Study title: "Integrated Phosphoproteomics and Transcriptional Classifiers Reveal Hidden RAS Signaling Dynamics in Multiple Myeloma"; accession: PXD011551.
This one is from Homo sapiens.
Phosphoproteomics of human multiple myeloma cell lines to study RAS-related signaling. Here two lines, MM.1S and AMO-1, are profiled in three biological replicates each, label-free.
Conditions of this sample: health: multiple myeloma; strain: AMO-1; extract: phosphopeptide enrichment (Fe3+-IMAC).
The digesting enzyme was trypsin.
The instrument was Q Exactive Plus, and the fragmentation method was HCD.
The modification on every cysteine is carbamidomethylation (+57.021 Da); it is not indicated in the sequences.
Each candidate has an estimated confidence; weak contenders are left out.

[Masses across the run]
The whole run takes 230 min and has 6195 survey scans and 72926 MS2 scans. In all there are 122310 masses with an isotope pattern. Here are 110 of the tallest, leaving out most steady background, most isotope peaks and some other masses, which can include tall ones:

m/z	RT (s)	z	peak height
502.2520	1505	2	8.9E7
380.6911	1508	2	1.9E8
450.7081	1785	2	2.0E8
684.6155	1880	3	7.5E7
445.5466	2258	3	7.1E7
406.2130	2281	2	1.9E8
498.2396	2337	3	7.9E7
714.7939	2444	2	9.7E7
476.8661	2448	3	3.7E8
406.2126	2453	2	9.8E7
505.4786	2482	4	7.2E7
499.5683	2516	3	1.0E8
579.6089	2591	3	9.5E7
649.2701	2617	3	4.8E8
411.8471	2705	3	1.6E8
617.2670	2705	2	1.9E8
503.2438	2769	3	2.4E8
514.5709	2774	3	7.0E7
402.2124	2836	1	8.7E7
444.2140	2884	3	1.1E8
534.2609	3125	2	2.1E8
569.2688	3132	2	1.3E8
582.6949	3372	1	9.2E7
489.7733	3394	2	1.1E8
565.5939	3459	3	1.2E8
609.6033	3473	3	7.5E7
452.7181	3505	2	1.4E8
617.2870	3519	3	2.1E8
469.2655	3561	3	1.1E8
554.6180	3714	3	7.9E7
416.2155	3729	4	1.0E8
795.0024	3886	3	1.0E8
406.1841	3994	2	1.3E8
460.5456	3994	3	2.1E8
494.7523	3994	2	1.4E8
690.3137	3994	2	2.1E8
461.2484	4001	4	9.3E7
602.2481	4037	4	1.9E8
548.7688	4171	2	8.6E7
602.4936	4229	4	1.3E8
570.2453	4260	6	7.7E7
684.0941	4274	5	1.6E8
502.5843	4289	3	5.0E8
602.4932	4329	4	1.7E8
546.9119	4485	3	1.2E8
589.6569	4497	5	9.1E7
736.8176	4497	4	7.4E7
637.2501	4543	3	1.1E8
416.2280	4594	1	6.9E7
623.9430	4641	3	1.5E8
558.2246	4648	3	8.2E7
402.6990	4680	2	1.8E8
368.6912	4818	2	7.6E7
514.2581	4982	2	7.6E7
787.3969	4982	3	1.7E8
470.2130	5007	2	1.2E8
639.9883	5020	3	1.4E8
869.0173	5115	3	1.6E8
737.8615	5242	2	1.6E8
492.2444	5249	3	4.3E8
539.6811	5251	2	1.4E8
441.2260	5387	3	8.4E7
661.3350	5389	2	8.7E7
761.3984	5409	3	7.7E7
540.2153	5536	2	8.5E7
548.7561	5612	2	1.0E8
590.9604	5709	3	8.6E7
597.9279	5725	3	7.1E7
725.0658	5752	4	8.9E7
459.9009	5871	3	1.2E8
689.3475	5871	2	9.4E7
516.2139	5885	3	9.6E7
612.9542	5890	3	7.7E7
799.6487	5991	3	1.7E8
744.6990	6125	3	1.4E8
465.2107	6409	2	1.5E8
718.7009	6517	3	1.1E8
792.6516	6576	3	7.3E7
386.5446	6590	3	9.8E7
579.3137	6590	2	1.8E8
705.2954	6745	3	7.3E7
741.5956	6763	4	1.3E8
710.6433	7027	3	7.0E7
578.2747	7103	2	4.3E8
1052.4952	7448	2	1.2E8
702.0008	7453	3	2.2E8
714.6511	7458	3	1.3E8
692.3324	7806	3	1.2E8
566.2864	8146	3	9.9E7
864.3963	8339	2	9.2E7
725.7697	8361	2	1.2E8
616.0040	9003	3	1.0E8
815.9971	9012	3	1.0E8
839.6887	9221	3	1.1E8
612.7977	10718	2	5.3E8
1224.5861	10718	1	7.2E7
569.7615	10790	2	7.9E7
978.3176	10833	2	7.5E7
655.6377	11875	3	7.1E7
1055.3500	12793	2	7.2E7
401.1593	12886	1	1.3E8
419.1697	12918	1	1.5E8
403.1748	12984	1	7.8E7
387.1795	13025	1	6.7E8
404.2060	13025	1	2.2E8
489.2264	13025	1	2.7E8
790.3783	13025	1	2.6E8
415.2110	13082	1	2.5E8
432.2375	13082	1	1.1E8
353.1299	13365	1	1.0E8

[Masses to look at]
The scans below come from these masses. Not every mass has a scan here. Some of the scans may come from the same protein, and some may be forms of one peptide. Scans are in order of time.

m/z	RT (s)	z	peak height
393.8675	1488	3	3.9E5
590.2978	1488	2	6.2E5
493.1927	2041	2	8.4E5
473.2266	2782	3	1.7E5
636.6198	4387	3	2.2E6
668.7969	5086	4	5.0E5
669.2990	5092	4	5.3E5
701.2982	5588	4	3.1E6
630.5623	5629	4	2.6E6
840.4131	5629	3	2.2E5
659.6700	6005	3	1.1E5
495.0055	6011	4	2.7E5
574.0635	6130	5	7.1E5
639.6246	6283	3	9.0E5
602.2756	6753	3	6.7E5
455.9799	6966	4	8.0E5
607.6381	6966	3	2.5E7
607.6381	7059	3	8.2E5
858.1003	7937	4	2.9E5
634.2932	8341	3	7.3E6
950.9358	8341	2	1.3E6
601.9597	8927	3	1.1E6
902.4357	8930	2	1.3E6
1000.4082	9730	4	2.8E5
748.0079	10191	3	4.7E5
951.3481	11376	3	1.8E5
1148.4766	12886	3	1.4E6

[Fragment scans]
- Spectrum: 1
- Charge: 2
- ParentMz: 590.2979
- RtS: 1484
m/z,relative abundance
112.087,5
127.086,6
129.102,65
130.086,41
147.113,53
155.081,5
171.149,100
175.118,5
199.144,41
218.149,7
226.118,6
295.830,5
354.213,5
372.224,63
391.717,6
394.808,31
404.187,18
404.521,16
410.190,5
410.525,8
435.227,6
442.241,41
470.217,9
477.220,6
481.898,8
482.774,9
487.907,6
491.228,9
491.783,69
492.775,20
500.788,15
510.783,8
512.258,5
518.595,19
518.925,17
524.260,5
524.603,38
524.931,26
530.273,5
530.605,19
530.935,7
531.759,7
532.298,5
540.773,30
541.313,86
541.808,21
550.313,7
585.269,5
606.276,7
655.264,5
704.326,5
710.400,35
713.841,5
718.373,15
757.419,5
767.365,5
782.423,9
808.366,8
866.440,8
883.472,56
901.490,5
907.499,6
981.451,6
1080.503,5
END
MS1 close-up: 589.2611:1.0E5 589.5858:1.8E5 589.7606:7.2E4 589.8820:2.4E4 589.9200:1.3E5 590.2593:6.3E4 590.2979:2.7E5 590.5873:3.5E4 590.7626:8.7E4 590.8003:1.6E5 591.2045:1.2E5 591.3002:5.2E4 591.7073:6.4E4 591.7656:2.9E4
Explained peaks: a2 = 171.15 | prec-H3PO4++ = 541.31 | y1-H2O = 129.10 | y4 = 372.22 | y9-H3PO4 = 883.47 | y1 = 147.11 | b2 = 199.14 | y1-NH3 = 130.09 | y9-H3PO4++ = 442.24 | b7-H3PO4 = 710.40 | y8-H3PO4 = 782.42 | y9++ = 491.23 | b7 = 808.37 | y10-H2O++ = 531.76 | y2 = 218.15 | y8-H3PO4++ = 391.72 | int PGA = 226.12 | int PG-CO = 127.09 | y9 = 981.45 | int PG = 155.08 | immonium R-NH3 = 112.09 | y4-H2O = 354.21
Best match: VVTNARS[Phospho]PGAK
How sure: 0.99
Protein: SAFB-like transcription modulator (SLTM, Q9NWH9)

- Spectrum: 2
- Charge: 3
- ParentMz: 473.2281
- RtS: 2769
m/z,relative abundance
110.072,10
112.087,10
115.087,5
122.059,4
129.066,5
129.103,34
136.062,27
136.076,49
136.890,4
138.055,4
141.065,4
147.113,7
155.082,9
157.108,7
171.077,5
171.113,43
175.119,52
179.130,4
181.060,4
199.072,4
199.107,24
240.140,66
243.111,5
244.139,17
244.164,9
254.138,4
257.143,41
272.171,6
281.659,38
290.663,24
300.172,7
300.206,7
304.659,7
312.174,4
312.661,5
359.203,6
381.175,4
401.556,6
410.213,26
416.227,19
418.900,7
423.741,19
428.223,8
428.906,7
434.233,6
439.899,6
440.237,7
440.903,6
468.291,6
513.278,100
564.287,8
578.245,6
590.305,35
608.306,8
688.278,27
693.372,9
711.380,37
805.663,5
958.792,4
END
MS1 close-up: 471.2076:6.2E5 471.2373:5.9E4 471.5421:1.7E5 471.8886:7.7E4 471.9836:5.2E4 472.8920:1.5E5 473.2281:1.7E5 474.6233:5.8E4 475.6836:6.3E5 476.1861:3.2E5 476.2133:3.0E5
Explained peaks: y5 = 513.28 | y1 = 175.12 | y5++ = 257.14 | y7 = 711.38 | b6-H2O = 688.28 | b4-H3PO4 = 410.21 | y4 = 416.23 | b2 = 244.14 | immonium R-NH3 = 112.09 | y7-H2O = 693.37 | prec-H3PO4+++ = 440.24 | y1-H2O = 157.11 | b6-H3PO4++ = 304.66 | y3 = 359.20 | b5-H3PO4++ = 254.14
Best match: RSPS[Phospho]PTPTPGPSR at M+1
How sure: 0.75
Not ruled out: RSPSPT[Phospho]PTPGPSR at M+1 - 0.20
Protein: Histone H3-like centromeric protein A (CENPA, P49450)

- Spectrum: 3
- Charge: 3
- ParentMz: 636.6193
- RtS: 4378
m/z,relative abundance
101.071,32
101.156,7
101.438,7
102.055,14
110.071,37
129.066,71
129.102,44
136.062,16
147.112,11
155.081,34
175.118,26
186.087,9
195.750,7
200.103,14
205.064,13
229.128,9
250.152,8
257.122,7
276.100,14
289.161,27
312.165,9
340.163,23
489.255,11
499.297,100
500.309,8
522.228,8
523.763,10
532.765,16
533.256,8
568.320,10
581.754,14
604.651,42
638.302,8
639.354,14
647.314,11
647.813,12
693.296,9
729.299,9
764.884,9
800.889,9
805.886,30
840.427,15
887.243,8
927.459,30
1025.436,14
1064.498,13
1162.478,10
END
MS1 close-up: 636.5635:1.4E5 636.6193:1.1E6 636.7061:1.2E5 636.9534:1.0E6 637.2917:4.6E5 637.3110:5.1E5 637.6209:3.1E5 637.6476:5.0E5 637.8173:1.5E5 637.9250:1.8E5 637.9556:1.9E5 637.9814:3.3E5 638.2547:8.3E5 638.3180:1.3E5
Explained peaks: y4 = 499.30 | b2 = 129.07 | immonium H = 110.07 | a2 = 101.07 | y15-H3PO4++ = 805.89 | y9-H3PO4 = 927.46 | y2 = 289.16 | y1 = 175.12 | b5-CH4SO = 340.16 | y10-H3PO4++ = 532.77 | y8-H3PO4 = 840.43 | b3 = 200.10 | y9 = 1025.44 | int AGM[Oxidation] = 276.10 | y10++ = 581.75 | y6-H3PO4 = 639.35 | int GM[Oxidation] = 205.06 | y12-H3PO4++ isotope = 647.81 | y12-H3PO4++ = 647.31 | y5-H3PO4 = 568.32 | int NA = 186.09 | a4 = 229.13 | y4++ = 250.15 | b4 = 257.12
Best match: AGAGM[Oxidation]ITQHSSNAS[Phospho]PINR
How sure: 0.99
Protein: SAFB-like transcription modulator (SLTM, Q9NWH9)

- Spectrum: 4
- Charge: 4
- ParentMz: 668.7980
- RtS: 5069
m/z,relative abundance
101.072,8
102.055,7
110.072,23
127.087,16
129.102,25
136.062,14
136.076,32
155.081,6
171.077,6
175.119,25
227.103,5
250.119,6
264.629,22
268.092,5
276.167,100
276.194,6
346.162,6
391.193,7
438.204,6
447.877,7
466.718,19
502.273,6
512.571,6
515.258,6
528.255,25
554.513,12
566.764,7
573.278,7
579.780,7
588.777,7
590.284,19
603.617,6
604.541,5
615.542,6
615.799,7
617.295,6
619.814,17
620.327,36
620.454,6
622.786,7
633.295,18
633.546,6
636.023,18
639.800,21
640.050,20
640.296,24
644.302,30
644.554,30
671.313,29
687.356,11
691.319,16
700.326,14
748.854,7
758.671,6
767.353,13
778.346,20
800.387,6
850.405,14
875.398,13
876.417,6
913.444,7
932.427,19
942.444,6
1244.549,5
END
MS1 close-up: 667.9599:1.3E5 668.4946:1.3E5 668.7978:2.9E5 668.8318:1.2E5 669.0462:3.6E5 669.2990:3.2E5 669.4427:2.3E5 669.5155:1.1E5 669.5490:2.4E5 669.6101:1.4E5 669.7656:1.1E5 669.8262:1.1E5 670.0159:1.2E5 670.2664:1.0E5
Explained peaks: y2 = 276.17 | immonium Y = 136.08 | prec-H3PO4++++ = 644.30 | prec-H3PO4++++ isotope = 644.55 | y12++ = 671.31 | y4 = 528.26 | y1 = 175.12 | immonium H = 110.07 | y4++ = 264.63 | y6 = 778.35 | y8 = 932.43 | y8++ = 466.72 | y5 = 691.32 | int GP-CO = 127.09 | b16-H3PO4++ = 850.41 | y7 = 875.40 | immonium Q = 101.07 | y11++ = 622.79 | y12+++ = 447.88 | b10-H3PO4++ = 588.78 | immonium E = 102.06 | y3 = 391.19 | y14+++ = 512.57 | b11-H3PO4++ = 617.30 | int GP = 155.08 | b18-H3PO4++ = 942.44 | y5++ = 346.16 | y7++ = 438.20
Best match: DTS[Phospho]GPRKEWHGPPSQGPSYHDTR
How sure: 0.50
Not ruled out: DT[Phospho]SGPRKEWHGPPSQGPSYHDTR - 0.45
Protein: SAFB-like transcription modulator (SLTM, Q9NWH9)

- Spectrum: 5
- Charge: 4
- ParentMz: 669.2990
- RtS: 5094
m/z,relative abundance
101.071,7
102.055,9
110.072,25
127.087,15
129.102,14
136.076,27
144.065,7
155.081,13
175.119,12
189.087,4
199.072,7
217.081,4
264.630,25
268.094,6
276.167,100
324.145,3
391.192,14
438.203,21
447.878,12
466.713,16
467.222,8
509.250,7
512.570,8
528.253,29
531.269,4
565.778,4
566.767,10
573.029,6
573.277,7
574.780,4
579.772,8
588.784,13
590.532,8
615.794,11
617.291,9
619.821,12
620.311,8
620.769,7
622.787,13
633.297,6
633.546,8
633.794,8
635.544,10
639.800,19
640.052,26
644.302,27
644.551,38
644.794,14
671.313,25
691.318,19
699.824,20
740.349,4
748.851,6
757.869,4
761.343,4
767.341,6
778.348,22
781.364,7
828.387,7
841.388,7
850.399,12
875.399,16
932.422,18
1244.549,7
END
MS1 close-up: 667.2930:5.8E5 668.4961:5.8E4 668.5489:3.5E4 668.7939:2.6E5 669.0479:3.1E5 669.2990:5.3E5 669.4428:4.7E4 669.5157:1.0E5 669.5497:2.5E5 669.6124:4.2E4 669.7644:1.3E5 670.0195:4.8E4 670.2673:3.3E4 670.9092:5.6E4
Explained peaks: y2 = 276.17 | prec-H3PO4++++ isotope = 644.55 | y4 = 528.25 | prec-H3PO4++++ = 644.30 | immonium Y = 136.08 | y12++ = 671.31 | immonium H = 110.07 | y4++ = 264.63 | y6 = 778.35 | y7++ = 438.20 | y13++ = 699.82 | y5 = 691.32 | y8 = 932.42 | y7 = 875.40 | y8++ = 466.71 | int GP-CO = 127.09 | y3 = 391.19 | y11++ = 622.79 | b10-H3PO4++ = 588.78 | int GP = 155.08 | y12+++ = 447.88 | b16-H3PO4++ = 850.40 | y1 = 175.12 | b11-H3PO4++ = 617.29 | immonium E = 102.06 | int PPSQG = 467.22 | y14+++ = 512.57 | immonium Q = 101.07 | y20++++ isotope = 573.28 | b2-H2O = 199.07 | y20++++ = 573.03 | a2 = 189.09 | b2 = 217.08 | b14-H3PO4++ = 757.87 | int WH = 324.15
Best match: DTS[Phospho]GPRKEWHGPPSQGPSYHDTR at M+2
How sure: 0.80
Not ruled out: DT[Phospho]SGPRKEWHGPPSQGPSYHDTR at M+2 - 0.20
Protein: SAFB-like transcription modulator (SLTM, Q9NWH9)

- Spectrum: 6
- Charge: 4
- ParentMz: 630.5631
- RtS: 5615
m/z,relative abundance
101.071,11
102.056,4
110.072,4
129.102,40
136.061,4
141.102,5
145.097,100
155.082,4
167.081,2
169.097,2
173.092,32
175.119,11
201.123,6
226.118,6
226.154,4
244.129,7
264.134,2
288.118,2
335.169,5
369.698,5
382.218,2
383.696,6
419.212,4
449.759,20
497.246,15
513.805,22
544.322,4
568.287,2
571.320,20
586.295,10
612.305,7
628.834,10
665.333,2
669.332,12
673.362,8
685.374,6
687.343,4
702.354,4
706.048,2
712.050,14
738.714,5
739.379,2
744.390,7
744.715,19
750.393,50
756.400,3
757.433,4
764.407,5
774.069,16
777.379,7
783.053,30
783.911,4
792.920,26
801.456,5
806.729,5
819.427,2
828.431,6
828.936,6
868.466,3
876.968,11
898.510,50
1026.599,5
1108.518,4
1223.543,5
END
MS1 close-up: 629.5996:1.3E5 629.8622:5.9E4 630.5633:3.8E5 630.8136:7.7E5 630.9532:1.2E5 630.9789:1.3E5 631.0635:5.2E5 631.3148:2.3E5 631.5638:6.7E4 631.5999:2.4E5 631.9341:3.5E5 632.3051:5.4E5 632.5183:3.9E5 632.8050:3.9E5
Explained peaks: a2 = 145.10 | y7 = 898.51 | b2 = 173.09 | y21+++ = 783.05 | y14++ = 792.92 | y8++ = 513.81 | y7++ = 449.76 | y9++ = 571.32 | y20+++ = 744.72 | b7-H3PO4 = 669.33 | y1 = 175.12 | immonium Q = 101.07 | y16++ = 876.97 | y10++ = 628.83 | y5 = 673.36 | int DK = 244.13 | y15++ isotope = 828.94 | y11++ = 685.37 | int PAG = 226.12 | b8-H3PO4++ = 383.70 | y15++ = 828.43 | y6 = 801.46 | y8 = 1026.60 | y22+++ = 806.73 | int PA-CO = 141.10 | b7-H3PO4++ = 335.17 | y13++ = 764.41 | int KP = 226.15 | y4 = 544.32 | immonium E = 102.06 | b2-H2O = 155.08 | b9-H3PO4++ = 419.21 | y14-H2O++ = 783.91 | int PA = 169.10 | y15-H2O++ = 819.43 | b3 = 288.12
Best match: TADGRVS[Phospho]PAGGTLDDKPKEQLQR
How sure: 0.99
Protein: HMG box transcription factor BBX (BBX, Q8WY36)

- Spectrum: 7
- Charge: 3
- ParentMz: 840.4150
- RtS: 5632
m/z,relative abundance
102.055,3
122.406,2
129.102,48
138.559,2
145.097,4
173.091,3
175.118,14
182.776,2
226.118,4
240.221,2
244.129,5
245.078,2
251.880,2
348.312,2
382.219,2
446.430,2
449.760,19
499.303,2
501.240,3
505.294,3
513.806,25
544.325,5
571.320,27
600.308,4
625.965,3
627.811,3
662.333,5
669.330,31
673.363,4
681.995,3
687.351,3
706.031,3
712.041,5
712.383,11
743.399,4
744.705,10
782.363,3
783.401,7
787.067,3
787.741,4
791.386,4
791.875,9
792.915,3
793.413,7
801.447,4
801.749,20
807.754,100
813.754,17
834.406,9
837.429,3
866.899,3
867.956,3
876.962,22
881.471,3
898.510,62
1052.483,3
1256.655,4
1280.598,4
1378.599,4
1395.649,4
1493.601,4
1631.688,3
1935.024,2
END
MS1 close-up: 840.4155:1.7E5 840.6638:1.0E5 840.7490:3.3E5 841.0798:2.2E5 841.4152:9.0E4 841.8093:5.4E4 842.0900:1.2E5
Same neutral mass as scan 6, in a different charge state and at about the same time. Shared peaks include that scan's y6, y7, y7++, y8++, y9++, y14++, y16++ and y20+++.
Explained peaks: prec-H3PO4+++ = 807.75 | y7 = 898.51 | b7-H3PO4 = 669.33 | y9++ = 571.32 | y8++ = 513.81 | y16++ = 876.96 | y7++ = 449.76 | y1 = 175.12 | y20+++ = 744.71 | prec-H2O+++ = 834.41 | y4 = 544.33 | int DK = 244.13 | b6 = 600.31 | int PAG = 226.12 | y5 = 673.36 | b15-H3PO4 = 1395.65 | y6 = 801.45 | b14 = 1378.60 | y10 = 1256.66 | b15 = 1493.60 | a2 = 145.10 | y16-H2O++ = 867.96 | b2 = 173.09 | b9-H3PO4 = 837.43 | y8-NH3++ = 505.29 | y14++ = 792.92 | b20++ = 1052.48 | b5 = 501.24 | y7-NH3 = 881.47 | immonium E = 102.06
Best match: TADGRVS[Phospho]PAGGTLDDKPKEQLQR
How sure: 0.99
Protein: HMG box transcription factor BBX (BBX, Q8WY36)

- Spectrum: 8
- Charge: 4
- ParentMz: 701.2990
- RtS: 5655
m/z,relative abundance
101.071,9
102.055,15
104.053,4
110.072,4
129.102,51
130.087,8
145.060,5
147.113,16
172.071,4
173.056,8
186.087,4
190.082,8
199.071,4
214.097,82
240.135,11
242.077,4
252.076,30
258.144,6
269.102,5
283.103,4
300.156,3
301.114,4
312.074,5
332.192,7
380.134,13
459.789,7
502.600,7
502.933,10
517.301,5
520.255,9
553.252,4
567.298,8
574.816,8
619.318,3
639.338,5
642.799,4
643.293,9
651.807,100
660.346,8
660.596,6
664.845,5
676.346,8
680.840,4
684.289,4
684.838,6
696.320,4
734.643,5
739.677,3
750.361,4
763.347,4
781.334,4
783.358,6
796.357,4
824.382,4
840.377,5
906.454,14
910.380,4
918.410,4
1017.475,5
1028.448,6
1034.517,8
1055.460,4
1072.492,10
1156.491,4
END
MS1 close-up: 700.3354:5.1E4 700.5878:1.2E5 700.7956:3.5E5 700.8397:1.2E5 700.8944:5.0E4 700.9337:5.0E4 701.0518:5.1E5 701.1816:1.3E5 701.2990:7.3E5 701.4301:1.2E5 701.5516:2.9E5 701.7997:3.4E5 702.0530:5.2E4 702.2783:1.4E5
Explained peaks: y1-H2O = 129.10 | y1 = 147.11 | immonium E = 102.06 | immonium Q = 101.07 | y1-NH3 = 130.09 | b2 = 173.06 | y18+++ = 734.64 | a2 = 145.06 | immonium H = 110.07 | y13-H2O++ = 796.36 | b3-H2O = 283.10 | immonium M = 104.05 | b3 = 301.11 | y15++ = 918.41
Best match: DGQDAIAQS[Phospho]PEKESKDYEM[Oxidation]NANHK at M+1
How sure: 0.40
Not ruled out: DGQDAIAQSPEKES[Phospho]KDYEM[Oxidation]NANHK at M+1 - 0.05; none of these - 0.55
Protein: SAFB-like transcription modulator (SLTM, Q9NWH9), if the peptide is right

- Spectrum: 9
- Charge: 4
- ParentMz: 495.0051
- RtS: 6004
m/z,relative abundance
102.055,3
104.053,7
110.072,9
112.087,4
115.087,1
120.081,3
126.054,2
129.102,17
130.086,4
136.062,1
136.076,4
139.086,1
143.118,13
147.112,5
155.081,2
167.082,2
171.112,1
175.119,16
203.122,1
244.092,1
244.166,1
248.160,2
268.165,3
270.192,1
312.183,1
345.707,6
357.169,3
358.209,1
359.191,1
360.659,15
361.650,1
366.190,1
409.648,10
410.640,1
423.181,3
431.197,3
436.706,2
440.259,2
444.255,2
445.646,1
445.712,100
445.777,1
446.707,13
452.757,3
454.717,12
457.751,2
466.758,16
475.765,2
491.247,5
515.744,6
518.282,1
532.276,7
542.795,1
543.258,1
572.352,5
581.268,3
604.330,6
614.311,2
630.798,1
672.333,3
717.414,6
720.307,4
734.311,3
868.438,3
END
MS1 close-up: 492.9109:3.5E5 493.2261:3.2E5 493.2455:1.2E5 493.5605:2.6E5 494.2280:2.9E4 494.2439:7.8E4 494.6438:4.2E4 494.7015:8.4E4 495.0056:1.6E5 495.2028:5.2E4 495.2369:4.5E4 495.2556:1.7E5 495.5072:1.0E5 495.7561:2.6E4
Explained peaks: y1-H2O = 129.10 | b9-H3PO4++ = 466.76 | immonium H = 110.07 | immonium M = 104.05 | b10-H3PO4++ = 532.28 | y5 = 604.33 | y6 = 717.41 | b9++ = 515.74 | b5 = 572.35 | y1 = 147.11 | y4 = 491.25 | y1-NH3 = 130.09 | immonium R-NH3 = 112.09 | int PGHM = 423.18 | b10++ = 581.27 | y2 = 248.16 | b4 = 444.26 | b11++ = 630.80 | y9++ = 542.80 | y3-NH3 = 359.19 | b2 = 270.19 | y3-H2O = 358.21
Best match: RISSKS[Phospho]PGHMVILDQTK
How sure: 0.99
Protein: SAFB-like transcription modulator (SLTM, Q9NWH9)

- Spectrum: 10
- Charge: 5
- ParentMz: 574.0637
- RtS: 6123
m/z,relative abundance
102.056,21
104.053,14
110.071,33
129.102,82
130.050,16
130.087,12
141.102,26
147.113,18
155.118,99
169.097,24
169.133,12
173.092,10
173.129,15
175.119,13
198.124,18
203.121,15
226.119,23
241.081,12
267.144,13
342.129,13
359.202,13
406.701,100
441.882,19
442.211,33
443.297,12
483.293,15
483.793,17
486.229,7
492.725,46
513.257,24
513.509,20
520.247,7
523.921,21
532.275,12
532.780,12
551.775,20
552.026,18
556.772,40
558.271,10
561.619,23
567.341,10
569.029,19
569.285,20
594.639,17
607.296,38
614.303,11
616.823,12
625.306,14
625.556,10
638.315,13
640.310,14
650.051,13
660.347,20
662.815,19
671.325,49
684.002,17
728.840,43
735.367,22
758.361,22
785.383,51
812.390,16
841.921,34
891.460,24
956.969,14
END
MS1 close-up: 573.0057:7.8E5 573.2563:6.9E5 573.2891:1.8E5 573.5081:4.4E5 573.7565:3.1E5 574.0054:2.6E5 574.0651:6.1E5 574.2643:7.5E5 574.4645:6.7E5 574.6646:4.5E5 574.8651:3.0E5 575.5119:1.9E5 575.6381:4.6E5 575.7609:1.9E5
Explained peaks: y6++ = 406.70 | y13++ = 785.38 | y11++ = 671.33 | y8++ = 492.73 | y12++ = 728.84 | y9++ = 556.77 | y10++ = 607.30 | y14++ = 841.92 | immonium H = 110.07 | y15++ = 891.46 | y14+++ = 561.62 | y19+++ = 735.37 | y13+++ = 523.92 | y11-NH3++ = 662.82 | y15+++ = 594.64 | y17+++ = 684.00 | y6 = 812.39 | y16++ = 956.97 | immonium M = 104.05 | y16+++ = 638.32 | y3 = 359.20 | y1 = 175.12 | y12+++ = 486.23
Best match: IS[Phospho]SKS[Phospho]PGHMVILDQTKGDHCRPSR
How sure: 0.50
Not ruled out: ISS[Phospho]KS[Phospho]PGHMVILDQTKGDHCRPSR - 0.35; IS[Phospho]S[Phospho]KSPGHMVILDQTKGDHCRPSR - 0.10
Protein: SAFB-like transcription modulator (SLTM, Q9NWH9)

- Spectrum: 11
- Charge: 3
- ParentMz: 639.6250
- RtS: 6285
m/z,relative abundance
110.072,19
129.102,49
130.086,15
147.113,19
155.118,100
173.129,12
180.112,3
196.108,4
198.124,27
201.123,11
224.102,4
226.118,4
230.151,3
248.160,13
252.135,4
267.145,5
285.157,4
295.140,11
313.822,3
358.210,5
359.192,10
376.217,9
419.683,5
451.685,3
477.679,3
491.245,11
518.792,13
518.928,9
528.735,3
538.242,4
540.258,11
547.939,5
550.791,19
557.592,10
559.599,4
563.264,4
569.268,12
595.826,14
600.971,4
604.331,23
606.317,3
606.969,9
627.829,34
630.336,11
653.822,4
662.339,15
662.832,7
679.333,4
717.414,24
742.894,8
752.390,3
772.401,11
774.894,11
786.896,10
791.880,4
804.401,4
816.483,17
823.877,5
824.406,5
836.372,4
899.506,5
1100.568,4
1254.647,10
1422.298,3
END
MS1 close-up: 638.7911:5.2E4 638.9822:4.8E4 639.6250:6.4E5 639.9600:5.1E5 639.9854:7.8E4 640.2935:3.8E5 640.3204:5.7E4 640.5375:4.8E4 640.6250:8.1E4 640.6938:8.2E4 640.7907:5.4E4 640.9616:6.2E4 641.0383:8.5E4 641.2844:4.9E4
Relative to scan 9, the neutral mass is about 60.14 Da lighter. Recurring here: that scan's y1, y2, y4, y5 and y6.
Explained peaks: y1-H2O = 129.10 | y11++ = 627.83 | y6 = 717.41 | y5 = 604.33 | y1 = 147.11 | y9++ = 550.79 | immonium H = 110.07 | y7 = 816.48 | y12-H3PO4++ = 662.34 | y1-NH3 = 130.09 | y11-CH4SO++ = 595.83 | y2 = 248.16 | y9-CH4SO++ = 518.79 | a2 = 173.13 | y4 = 491.25 | b2 = 201.12 | y11 = 1254.65 | y3-NH3 = 359.19 | y3 = 376.22 | prec-H3PO4+++ = 606.97 | y3-H2O = 358.21 | int PGHM[Oxidation]V = 538.24 | y9 = 1100.57 | b8++ = 477.68 | y2-H2O = 230.15
Best match: ISS[Phospho]KS[Phospho]PGHM[Oxidation]VILDQTK
How sure: 0.90
Not ruled out: IS[Phospho]SKS[Phospho]PGHM[Oxidation]VILDQTK - 0.05
Protein: SAFB-like transcription modulator (SLTM, Q9NWH9)

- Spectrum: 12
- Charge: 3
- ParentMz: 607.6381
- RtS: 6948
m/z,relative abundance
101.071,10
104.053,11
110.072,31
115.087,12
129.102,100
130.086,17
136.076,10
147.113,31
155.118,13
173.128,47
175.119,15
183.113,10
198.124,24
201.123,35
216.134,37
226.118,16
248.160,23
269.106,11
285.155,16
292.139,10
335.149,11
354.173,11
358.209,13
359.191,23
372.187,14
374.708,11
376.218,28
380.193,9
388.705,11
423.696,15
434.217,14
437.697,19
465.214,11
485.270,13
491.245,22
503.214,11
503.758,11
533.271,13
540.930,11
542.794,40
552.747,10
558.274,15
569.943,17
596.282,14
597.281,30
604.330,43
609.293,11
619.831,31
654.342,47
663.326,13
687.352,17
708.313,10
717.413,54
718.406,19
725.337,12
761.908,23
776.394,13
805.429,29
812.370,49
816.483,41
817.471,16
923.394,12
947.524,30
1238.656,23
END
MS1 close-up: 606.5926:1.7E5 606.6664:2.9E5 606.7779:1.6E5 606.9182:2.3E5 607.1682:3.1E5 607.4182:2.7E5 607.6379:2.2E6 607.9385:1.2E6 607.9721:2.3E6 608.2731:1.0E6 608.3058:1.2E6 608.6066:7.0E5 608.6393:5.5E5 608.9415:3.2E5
Compared with scan 11, the neutral mass is about 95.96 Da lighter. The peaks in common include scan 11's b2, y1, y2, y3, y4, y5, y6 and y7.
Explained peaks: y1-H2O = 129.10 | y6 = 717.41 | y12-H3PO4++ = 654.34 | a2 = 173.13 | y5 = 604.33 | y7 = 816.48 | y9++ = 542.79 | int SK = 216.13 | b2 = 201.12 | y1 = 147.11 | immonium H = 110.07 | y11++ = 619.83 | y8 = 947.52 | y15-H3PO4++ = 805.43 | y3 = 376.22 | int SK-H2O = 198.12 | y11 = 1238.66 | y14-H3PO4++ = 761.91 | y2 = 248.16 | y3-NH3 = 359.19 | y4 = 491.25 | b8++ = 437.70 | y15+++ = 569.94 | y1-NH3 = 130.09 | b5-H3PO4 = 485.27 | y3-H2O = 358.21 | y14+++ = 540.93 | int HM = 269.11 | b11++ = 609.29 | b9++ = 503.21 | b8-H3PO4++ = 388.71 | b10-H3PO4++ = 503.76 | immonium M = 104.05 | immonium Q = 101.07 | int PGH = 292.14 | b2-H2O = 183.11 | b10++ = 552.75
Best match: ISSKS[Phospho]PGHMVILDQTK
How sure: 0.98
Protein: SAFB-like transcription modulator (SLTM, Q9NWH9)

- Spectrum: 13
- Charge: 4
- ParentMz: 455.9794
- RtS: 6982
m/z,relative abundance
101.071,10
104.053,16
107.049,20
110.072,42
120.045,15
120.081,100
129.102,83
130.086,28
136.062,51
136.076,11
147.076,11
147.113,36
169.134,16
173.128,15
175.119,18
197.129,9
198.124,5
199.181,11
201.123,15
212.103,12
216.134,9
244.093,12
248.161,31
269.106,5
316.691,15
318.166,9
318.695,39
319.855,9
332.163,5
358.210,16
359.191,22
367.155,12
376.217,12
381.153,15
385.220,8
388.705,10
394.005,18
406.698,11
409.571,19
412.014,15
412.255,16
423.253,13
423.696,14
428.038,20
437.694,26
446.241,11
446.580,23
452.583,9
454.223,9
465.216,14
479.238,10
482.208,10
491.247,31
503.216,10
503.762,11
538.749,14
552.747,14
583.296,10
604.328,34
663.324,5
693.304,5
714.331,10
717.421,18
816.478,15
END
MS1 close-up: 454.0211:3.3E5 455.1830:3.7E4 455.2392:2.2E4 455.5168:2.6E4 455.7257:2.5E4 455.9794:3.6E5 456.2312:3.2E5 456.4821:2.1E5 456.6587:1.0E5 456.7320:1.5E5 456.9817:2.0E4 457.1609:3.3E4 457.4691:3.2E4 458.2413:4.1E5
The same neutral mass as scan 12, in a different charge state. Shared peaks include scan 12's b10++, y1, y2, y3, y4, y5, y6 and y7.
Explained peaks: y1-H2O = 129.10 | immonium H = 110.07 | y1 = 147.11 | y5 = 604.33 | y2 = 248.16 | y4 = 491.25 | y1-NH3 = 130.09 | b8++ = 437.69 | y3-NH3 = 359.19 | y6 = 717.42 | immonium M = 104.05 | y3-H2O = 358.21 | y7 = 816.48 | a2 = 173.13 | b2 = 201.12 | b10++ = 552.75 | y3 = 376.22 | b10-H3PO4++ = 503.76 | b13-H2O++ = 714.33 | immonium Q = 101.07 | b8-H3PO4++ = 388.71 | b9++ = 503.22 | b9-H3PO4++ = 454.22
Best match: ISSKS[Phospho]PGHMVILDQTK
How sure: 0.85
Not ruled out: ISS[Phospho]KSPGHMVILDQTK - 0.15
Protein: SAFB-like transcription modulator (SLTM, Q9NWH9)

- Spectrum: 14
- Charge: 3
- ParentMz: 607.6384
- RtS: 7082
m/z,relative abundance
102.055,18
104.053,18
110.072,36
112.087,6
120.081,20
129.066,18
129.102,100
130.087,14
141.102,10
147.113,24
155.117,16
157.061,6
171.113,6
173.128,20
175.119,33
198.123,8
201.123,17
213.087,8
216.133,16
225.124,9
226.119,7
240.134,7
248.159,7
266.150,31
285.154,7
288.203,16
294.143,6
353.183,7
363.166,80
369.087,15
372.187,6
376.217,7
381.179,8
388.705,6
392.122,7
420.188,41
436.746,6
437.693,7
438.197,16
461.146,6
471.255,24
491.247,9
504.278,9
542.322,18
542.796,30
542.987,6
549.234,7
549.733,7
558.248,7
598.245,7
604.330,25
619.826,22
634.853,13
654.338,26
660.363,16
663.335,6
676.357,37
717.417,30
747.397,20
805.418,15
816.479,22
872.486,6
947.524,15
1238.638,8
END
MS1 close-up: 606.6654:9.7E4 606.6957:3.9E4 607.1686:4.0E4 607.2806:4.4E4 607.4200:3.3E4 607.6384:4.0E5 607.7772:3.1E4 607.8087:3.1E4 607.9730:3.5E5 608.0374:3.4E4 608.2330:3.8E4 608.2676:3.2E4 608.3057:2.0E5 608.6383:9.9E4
Same precursor as scan 12, but 2 min later. The peaks in common include that scan's y4, y5, y6, y7, y8, y9++, y11 and y11++.
Explained peaks: y1-H2O = 129.10 | immonium H = 110.07 | y9++ = 542.80 | y6 = 717.42 | y12-H3PO4++ = 654.34 | y5 = 604.33 | y1 = 147.11 | y7 = 816.48 | y11++ = 619.83 | a2 = 173.13 | immonium M = 104.05 | b2 = 201.12 | y15-H3PO4++ = 805.42 | y8 = 947.52 | y1-NH3 = 130.09 | y4 = 491.25 | y11 = 1238.64 | y3 = 376.22 | y2 = 248.16 | b8++ = 437.69 | b8-H3PO4++ = 388.71
Best match: ISSKS[Phospho]PGHMVILDQTK
How sure: 0.90
Not ruled out: ISS[Phospho]KSPGHMVILDQTK - 0.05
Protein: SAFB-like transcription modulator (SLTM, Q9NWH9)

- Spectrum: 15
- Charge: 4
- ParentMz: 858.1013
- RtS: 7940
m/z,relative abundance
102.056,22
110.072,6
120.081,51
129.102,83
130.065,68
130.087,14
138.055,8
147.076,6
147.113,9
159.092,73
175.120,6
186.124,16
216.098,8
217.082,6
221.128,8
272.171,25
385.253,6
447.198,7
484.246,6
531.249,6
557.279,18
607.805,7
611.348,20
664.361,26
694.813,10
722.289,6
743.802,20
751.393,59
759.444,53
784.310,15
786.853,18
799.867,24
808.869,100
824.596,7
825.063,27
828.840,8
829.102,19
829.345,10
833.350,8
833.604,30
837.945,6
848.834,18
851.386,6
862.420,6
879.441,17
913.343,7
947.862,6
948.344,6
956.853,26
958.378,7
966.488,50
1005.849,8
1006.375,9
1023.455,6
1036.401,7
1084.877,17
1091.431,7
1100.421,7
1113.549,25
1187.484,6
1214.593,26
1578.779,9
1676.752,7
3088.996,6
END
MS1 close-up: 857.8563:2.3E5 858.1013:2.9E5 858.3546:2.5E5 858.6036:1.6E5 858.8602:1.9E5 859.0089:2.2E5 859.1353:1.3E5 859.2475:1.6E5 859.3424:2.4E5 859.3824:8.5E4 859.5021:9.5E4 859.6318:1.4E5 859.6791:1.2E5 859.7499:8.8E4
Explained peaks: y15++ = 808.87 | y1-H2O = 129.10 | immonium W = 159.09 | y8 = 751.39 | immonium F = 120.08 | y10 = 966.49 | prec-H3PO4++++ isotope = 833.60 | y7 = 664.36 | y12 = 1214.59 | y11 = 1113.55 | y15-H2O++ = 799.87 | immonium E = 102.06 | y11++ = 557.28 | y9 = 879.44 | int GK = 186.12 | y1-NH3 = 130.09 | y1 = 147.11 | b18-H2O++ = 1005.85 | int SQ = 216.10 | prec-H3PO4++++ = 833.35 | y12++ = 607.81 | y21-H2O++ = 1187.48 | a2 = 147.08 | y18++ = 1023.46 | int ES = 217.08 | y9-NH3 = 862.42 | b6 = 531.25 | immonium H = 110.07
Best match: SSGKGNS[Phospho]SDHEGCWNEESWTFSQSGTSGSKK at M+1
How sure: 0.40
Not ruled out: SSGKGNSS[Phospho]DHEGCWNEESWTFSQSGTSGSKK at M+1 - 0.30; SSGKGNSSDHEGCWNEES[Phospho]WTFSQSGTSGSKK at M+1 - 0.10; none of these - 0.20
Protein: HMG box transcription factor BBX (BBX, Q8WY36)

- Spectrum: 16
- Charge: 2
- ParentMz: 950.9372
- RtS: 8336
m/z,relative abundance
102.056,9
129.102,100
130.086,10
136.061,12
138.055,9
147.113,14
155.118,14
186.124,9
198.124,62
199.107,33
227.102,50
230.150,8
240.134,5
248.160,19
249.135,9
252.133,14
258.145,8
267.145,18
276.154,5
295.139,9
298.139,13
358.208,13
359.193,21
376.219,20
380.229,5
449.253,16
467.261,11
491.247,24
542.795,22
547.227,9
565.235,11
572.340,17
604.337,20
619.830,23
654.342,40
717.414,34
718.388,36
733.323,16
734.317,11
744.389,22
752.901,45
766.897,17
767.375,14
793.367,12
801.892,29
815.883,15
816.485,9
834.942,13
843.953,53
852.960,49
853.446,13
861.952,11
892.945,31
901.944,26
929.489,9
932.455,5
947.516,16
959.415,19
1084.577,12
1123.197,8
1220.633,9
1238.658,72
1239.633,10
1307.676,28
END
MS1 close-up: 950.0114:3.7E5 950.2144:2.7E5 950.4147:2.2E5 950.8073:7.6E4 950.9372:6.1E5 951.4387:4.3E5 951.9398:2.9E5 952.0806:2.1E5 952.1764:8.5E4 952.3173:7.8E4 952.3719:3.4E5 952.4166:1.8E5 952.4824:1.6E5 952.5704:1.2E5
Against scan 14, the neutral mass is about 79.97 Da heavier. Recurring here: scan 14's y4, y5, y6, y7, y8, y9++, y11 and y11++.
Explained peaks: y1-H2O = 129.10 | y11 = 1238.66 | y12-H3PO4++ = 654.34 | y13-H3PO4++ = 718.39 | y6 = 717.41 | y14-H3PO4++ = 801.89 | y12-H3PO4 = 1307.68 | prec-H3PO4++ = 901.94 | y4 = 491.25 | y11++ = 619.83 | y9++ = 542.80 | y3-NH3 = 359.19 | y3 = 376.22 | y5 = 604.34 | y2 = 248.16 | y8 = 947.52 | y13++ = 767.38 | y1 = 147.11 | y3-H2O = 358.21 | y9 = 1084.58 | b5-H3PO4 = 565.24 | y1-NH3 = 130.09 | y11-H2O = 1220.63 | y7 = 816.49 | y2-H2O = 230.15
Best match: ISS[Phospho]KS[Phospho]PGHMVILDQTK
How sure: 0.85
Not ruled out: IS[Phospho]SKS[Phospho]PGHMVILDQTK - 0.15
Protein: SAFB-like transcription modulator (SLTM, Q9NWH9)

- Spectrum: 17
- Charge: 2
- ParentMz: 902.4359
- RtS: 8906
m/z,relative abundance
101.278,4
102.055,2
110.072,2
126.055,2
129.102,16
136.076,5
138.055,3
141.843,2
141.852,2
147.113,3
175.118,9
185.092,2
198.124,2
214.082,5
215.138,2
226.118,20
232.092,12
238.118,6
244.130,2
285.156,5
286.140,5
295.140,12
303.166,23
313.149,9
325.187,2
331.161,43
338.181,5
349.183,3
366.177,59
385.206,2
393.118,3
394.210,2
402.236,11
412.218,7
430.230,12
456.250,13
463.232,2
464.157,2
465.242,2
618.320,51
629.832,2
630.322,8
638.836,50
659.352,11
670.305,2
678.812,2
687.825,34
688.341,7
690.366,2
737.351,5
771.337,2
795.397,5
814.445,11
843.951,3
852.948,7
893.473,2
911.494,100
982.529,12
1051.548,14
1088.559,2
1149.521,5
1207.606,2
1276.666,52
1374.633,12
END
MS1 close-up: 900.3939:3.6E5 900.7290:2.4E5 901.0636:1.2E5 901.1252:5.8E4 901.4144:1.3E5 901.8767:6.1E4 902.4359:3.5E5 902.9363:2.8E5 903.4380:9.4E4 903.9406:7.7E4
Explained peaks: y9 = 911.49 | y13-H3PO4 = 1276.67 | y6 = 618.32 | y13-H3PO4++ = 638.84 | b4 = 331.16 | y13++ = 687.83 | a4 = 303.17 | int PQ = 226.12 | y11-H3PO4 = 1051.55 | y9++ = 456.25 | y13 = 1374.63 | y10 = 982.53 | b3 = 232.09 | b5 = 430.23 | a5 = 402.24 | y8 = 814.45 | y1 = 175.12 | b4-H2O = 313.15 | b5-H2O = 412.22 | y11 = 1149.52 | b9-H3PO4 = 795.40 | y14++ = 737.35 | b3-H2O = 214.08 | int PQS[Phospho] = 393.12 | y3 = 349.18 | int PQ-CO = 198.12 | y13-H2O++ = 678.81 | int SGV = 244.13 | y9-H2O = 893.47 | int VPQ = 325.19 | b12-H3PO4 = 1088.56
Best match: SSGVVPQS[Phospho]APPVPTASSR
How sure: 0.99
Protein: ETS translocation variant 3 (ETV3, P41162)

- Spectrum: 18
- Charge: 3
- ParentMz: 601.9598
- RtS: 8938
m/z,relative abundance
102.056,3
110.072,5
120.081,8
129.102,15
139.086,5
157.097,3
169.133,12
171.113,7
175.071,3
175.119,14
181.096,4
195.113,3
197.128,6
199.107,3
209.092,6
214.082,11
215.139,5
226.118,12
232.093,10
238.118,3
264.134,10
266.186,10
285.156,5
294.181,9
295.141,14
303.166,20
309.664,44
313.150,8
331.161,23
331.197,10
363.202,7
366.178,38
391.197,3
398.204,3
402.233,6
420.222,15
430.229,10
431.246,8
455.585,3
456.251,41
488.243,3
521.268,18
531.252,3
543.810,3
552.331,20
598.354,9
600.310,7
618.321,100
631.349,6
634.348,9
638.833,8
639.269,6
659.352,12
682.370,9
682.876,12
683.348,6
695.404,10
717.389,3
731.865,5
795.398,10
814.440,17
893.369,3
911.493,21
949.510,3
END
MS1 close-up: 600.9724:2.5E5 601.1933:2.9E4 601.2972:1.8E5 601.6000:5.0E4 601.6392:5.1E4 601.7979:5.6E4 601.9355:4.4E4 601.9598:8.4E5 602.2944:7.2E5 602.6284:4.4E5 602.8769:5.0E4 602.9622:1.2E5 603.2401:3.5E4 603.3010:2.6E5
Same neutral mass as scan 17, in a different charge state. The peaks in common include scan 17's b3, b4, b5, y1, y6, y8, y9 and y9++.
Explained peaks: y6 = 618.32 | y6++ = 309.66 | y9++ = 456.25 | b4 = 331.16 | y9 = 911.49 | a4 = 303.17 | y5 = 521.27 | y8 = 814.44 | y4 = 420.22 | int GV-CO = 129.10 | y1 = 175.12 | int PQ = 226.12 | int VP-CO = 169.13 | b3-H2O = 214.08 | b3 = 232.09 | b9-H3PO4 = 795.40 | b5 = 430.23 | int PPV = 294.18 | y13-H3PO4++ = 638.83 | b4-H2O = 313.15 | int PT-CO = 171.11 | y6-H2O = 600.31 | a5 = 402.23 | int VP = 197.13 | int PT-H2O = 181.10 | y7 = 717.39 | int PT = 199.11 | b2 = 175.07 | int GV = 157.10 | b9 = 893.37 | int PP = 195.11
Best match: SSGVVPQS[Phospho]APPVPTASSR
How sure: 0.99
Protein: ETS translocation variant 3 (ETV3, P41162)

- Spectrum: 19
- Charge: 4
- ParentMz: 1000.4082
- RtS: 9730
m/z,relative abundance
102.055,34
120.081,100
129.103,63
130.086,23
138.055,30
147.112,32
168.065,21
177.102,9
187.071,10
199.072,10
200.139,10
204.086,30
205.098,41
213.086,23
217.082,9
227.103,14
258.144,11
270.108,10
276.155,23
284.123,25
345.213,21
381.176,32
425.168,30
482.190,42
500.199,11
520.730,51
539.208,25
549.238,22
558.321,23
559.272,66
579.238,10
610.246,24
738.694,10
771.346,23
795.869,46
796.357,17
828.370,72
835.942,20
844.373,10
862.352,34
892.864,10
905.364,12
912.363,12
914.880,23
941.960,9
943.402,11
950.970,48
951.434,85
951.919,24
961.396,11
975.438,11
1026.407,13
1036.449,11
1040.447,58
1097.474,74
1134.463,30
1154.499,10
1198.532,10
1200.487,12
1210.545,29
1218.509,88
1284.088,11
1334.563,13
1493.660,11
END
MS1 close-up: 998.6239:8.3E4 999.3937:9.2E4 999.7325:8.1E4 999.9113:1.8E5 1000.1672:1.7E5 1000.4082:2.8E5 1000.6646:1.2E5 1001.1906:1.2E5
Explained peaks: none
Best match: no confident match

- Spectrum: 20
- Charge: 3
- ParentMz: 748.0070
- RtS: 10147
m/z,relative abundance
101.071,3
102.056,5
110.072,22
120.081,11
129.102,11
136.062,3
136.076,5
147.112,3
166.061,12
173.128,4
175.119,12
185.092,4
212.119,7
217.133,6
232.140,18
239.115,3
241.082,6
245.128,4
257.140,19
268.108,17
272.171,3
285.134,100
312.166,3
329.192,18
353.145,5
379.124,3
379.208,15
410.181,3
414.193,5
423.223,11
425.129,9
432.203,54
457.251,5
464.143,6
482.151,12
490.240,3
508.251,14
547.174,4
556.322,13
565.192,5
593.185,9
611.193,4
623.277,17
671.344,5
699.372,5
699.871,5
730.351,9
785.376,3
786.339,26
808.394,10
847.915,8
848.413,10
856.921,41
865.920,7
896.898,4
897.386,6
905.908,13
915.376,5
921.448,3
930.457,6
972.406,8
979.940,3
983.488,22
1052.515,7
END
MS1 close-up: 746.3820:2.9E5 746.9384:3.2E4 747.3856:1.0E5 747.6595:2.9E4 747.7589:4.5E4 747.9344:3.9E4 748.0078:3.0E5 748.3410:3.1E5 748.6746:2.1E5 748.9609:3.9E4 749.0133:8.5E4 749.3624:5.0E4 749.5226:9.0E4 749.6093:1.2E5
Explained peaks: b2 = 285.13 | b3 = 432.20 | y16-H3PO4++ = 856.92 | b13++ = 786.34 | y9 = 983.49 | immonium H = 110.07 | a2 = 257.14 | y3 = 329.19 | y2 = 232.14 | y16++ = 905.91 | y5 = 556.32 | y1 = 175.12 | immonium F = 120.08 | int PPLD = 423.22 | y15-H3PO4++ = 808.39 | y10-H3PO4 = 1052.52 | y17-H3PO4++ = 930.46 | int FP-CO = 217.13 | y16-NH3++ = 897.39 | b3-H2O = 414.19 | y4 = 457.25 | y6 = 671.34 | int FP = 245.13 | y16-H2O++ = 896.90 | immonium Q = 101.07 | y3-NH3 = 312.17 | int TH = 239.12
Best match: FHFPPLDTHS[Phospho]PTNDVQPGR
How sure: 0.98
Protein: ETS translocation variant 3 (ETV3, P41162)

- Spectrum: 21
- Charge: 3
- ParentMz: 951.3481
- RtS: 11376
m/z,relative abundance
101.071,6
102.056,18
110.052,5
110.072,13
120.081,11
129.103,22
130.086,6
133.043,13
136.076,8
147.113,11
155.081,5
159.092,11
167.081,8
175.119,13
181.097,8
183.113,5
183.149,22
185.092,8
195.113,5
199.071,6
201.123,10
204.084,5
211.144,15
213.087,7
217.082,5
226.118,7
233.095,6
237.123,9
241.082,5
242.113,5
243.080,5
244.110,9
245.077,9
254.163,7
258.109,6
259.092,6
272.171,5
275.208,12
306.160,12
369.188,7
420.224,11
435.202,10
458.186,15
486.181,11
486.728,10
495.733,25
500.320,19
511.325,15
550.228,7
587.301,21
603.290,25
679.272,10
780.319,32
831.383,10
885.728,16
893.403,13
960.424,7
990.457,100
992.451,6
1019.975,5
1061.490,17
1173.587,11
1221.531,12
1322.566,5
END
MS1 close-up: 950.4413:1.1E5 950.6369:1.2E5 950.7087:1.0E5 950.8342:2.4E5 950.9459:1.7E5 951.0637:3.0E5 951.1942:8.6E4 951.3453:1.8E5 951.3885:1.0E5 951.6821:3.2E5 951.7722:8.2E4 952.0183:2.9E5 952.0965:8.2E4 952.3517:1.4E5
Explained peaks: y8 = 990.46 | y6 = 780.32 | y8++ = 495.73 | int PL-CO = 183.15 | a1 = 102.06 | y9 = 1061.49 | int PL = 211.14 | immonium C(cam) = 133.04 | y1 = 175.12 | y7 = 893.40 | y2 = 306.16 | y10 = 1221.53 | immonium W = 159.09 | b4-H2O = 486.18 | y8-H2O++ = 486.73 | y3 = 435.20 | y5 = 679.27 | int ED = 245.08 | int GW = 244.11 | y4 = 550.23 | immonium Q = 101.07 | a2 = 233.10 | int QE = 258.11 | b2-H2O = 243.08 | int ED-CO = 217.08 | y11 = 1322.57
Best match: EMGWQEDS[Phospho]ENDETCAPLTEDEMR
How sure: 0.95
Protein: Vasculin (GPBP1, Q86WP2)

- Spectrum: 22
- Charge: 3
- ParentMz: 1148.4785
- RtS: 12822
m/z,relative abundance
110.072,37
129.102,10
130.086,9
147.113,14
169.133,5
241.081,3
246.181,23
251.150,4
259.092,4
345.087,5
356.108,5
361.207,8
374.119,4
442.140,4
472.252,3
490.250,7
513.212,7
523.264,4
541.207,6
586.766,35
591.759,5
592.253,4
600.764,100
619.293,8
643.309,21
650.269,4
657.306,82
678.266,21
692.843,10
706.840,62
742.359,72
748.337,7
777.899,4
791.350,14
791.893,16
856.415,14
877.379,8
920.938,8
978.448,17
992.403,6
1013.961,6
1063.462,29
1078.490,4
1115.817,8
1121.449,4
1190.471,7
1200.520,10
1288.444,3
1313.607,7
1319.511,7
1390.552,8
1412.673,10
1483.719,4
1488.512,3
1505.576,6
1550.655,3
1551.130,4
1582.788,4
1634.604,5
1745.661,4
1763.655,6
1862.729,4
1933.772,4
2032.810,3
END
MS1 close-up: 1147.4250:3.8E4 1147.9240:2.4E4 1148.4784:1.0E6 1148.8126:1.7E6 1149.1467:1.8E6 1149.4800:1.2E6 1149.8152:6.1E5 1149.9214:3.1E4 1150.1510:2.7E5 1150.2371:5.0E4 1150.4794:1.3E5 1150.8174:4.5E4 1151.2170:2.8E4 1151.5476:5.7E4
Explained peaks: none
Best match: unknown

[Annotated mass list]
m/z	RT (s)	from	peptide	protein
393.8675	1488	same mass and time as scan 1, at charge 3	VVTNARS[Phospho]PGAK	SLTM
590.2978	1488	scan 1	VVTNARS[Phospho]PGAK	SLTM
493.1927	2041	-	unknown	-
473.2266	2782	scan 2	RSPS[Phospho]PTPTPGPSR at M+1 (site uncertain)	CENPA
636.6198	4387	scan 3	AGAGM[Oxidation]ITQHSSNAS[Phospho]PINR	SLTM
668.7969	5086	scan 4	DTS[Phospho]GPRKEWHGPPSQGPSYHDTR (site uncertain)	SLTM
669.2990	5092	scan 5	DTS[Phospho]GPRKEWHGPPSQGPSYHDTR at M+2 (site uncertain)	SLTM
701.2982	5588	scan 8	DGQDAIAQS[Phospho]PEKESKDYEM[Oxidation]NANHK at M+1 (only a guess)	SLTM, if the peptide is right
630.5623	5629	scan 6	TADGRVS[Phospho]PAGGTLDDKPKEQLQR	BBX
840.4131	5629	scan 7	TADGRVS[Phospho]PAGGTLDDKPKEQLQR	BBX
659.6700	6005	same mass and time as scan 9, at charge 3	RISSKS[Phospho]PGHMVILDQTK	SLTM
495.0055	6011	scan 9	RISSKS[Phospho]PGHMVILDQTK	SLTM
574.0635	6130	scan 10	IS[Phospho]SKS[Phospho]PGHMVILDQTKGDHCRPSR (site uncertain)	SLTM
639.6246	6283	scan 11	ISS[Phospho]KS[Phospho]PGHM[Oxidation]VILDQTK (site uncertain)	SLTM
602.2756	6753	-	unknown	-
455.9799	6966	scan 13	ISSKS[Phospho]PGHMVILDQTK (site uncertain)	SLTM
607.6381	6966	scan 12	ISSKS[Phospho]PGHMVILDQTK	SLTM
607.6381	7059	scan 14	ISSKS[Phospho]PGHMVILDQTK (site uncertain)	SLTM
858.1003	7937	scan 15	SSGKGNS[Phospho]SDHEGCWNEESWTFSQSGTSGSKK at M+1 (site uncertain)	BBX
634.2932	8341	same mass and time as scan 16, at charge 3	ISS[Phospho]KS[Phospho]PGHMVILDQTK (site uncertain)	SLTM
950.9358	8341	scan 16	ISS[Phospho]KS[Phospho]PGHMVILDQTK (site uncertain)	SLTM
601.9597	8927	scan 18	SSGVVPQS[Phospho]APPVPTASSR	ETV3
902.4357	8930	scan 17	SSGVVPQS[Phospho]APPVPTASSR	ETV3
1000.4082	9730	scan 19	unknown	-
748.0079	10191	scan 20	FHFPPLDTHS[Phospho]PTNDVQPGR	ETV3
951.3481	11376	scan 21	EMGWQEDS[Phospho]ENDETCAPLTEDEMR	GPBP1
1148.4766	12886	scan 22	unknown	-

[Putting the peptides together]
- Scans 1, 3, 4, 5, 9, 10, 11, 12, 13, 14 and 16: 6 peptides of SAFB-like transcription modulator (SLTM, Q9NWH9). These scans cover residues 415-425, 548-572, 960-982 and 989-1006 of its 1034 residues. Scan 8 may belong here too.
- Scans 6, 7 and 15: 2 peptides of HMG box transcription factor BBX (BBX, Q8WY36). These scans cover residues 642-672 and 838-860 of its 941 residues.
- Scans 17, 18 and 20: 2 peptides of ETS translocation variant 3 (ETV3, P41162). These scans cover residues 132-168 of its 512 residues.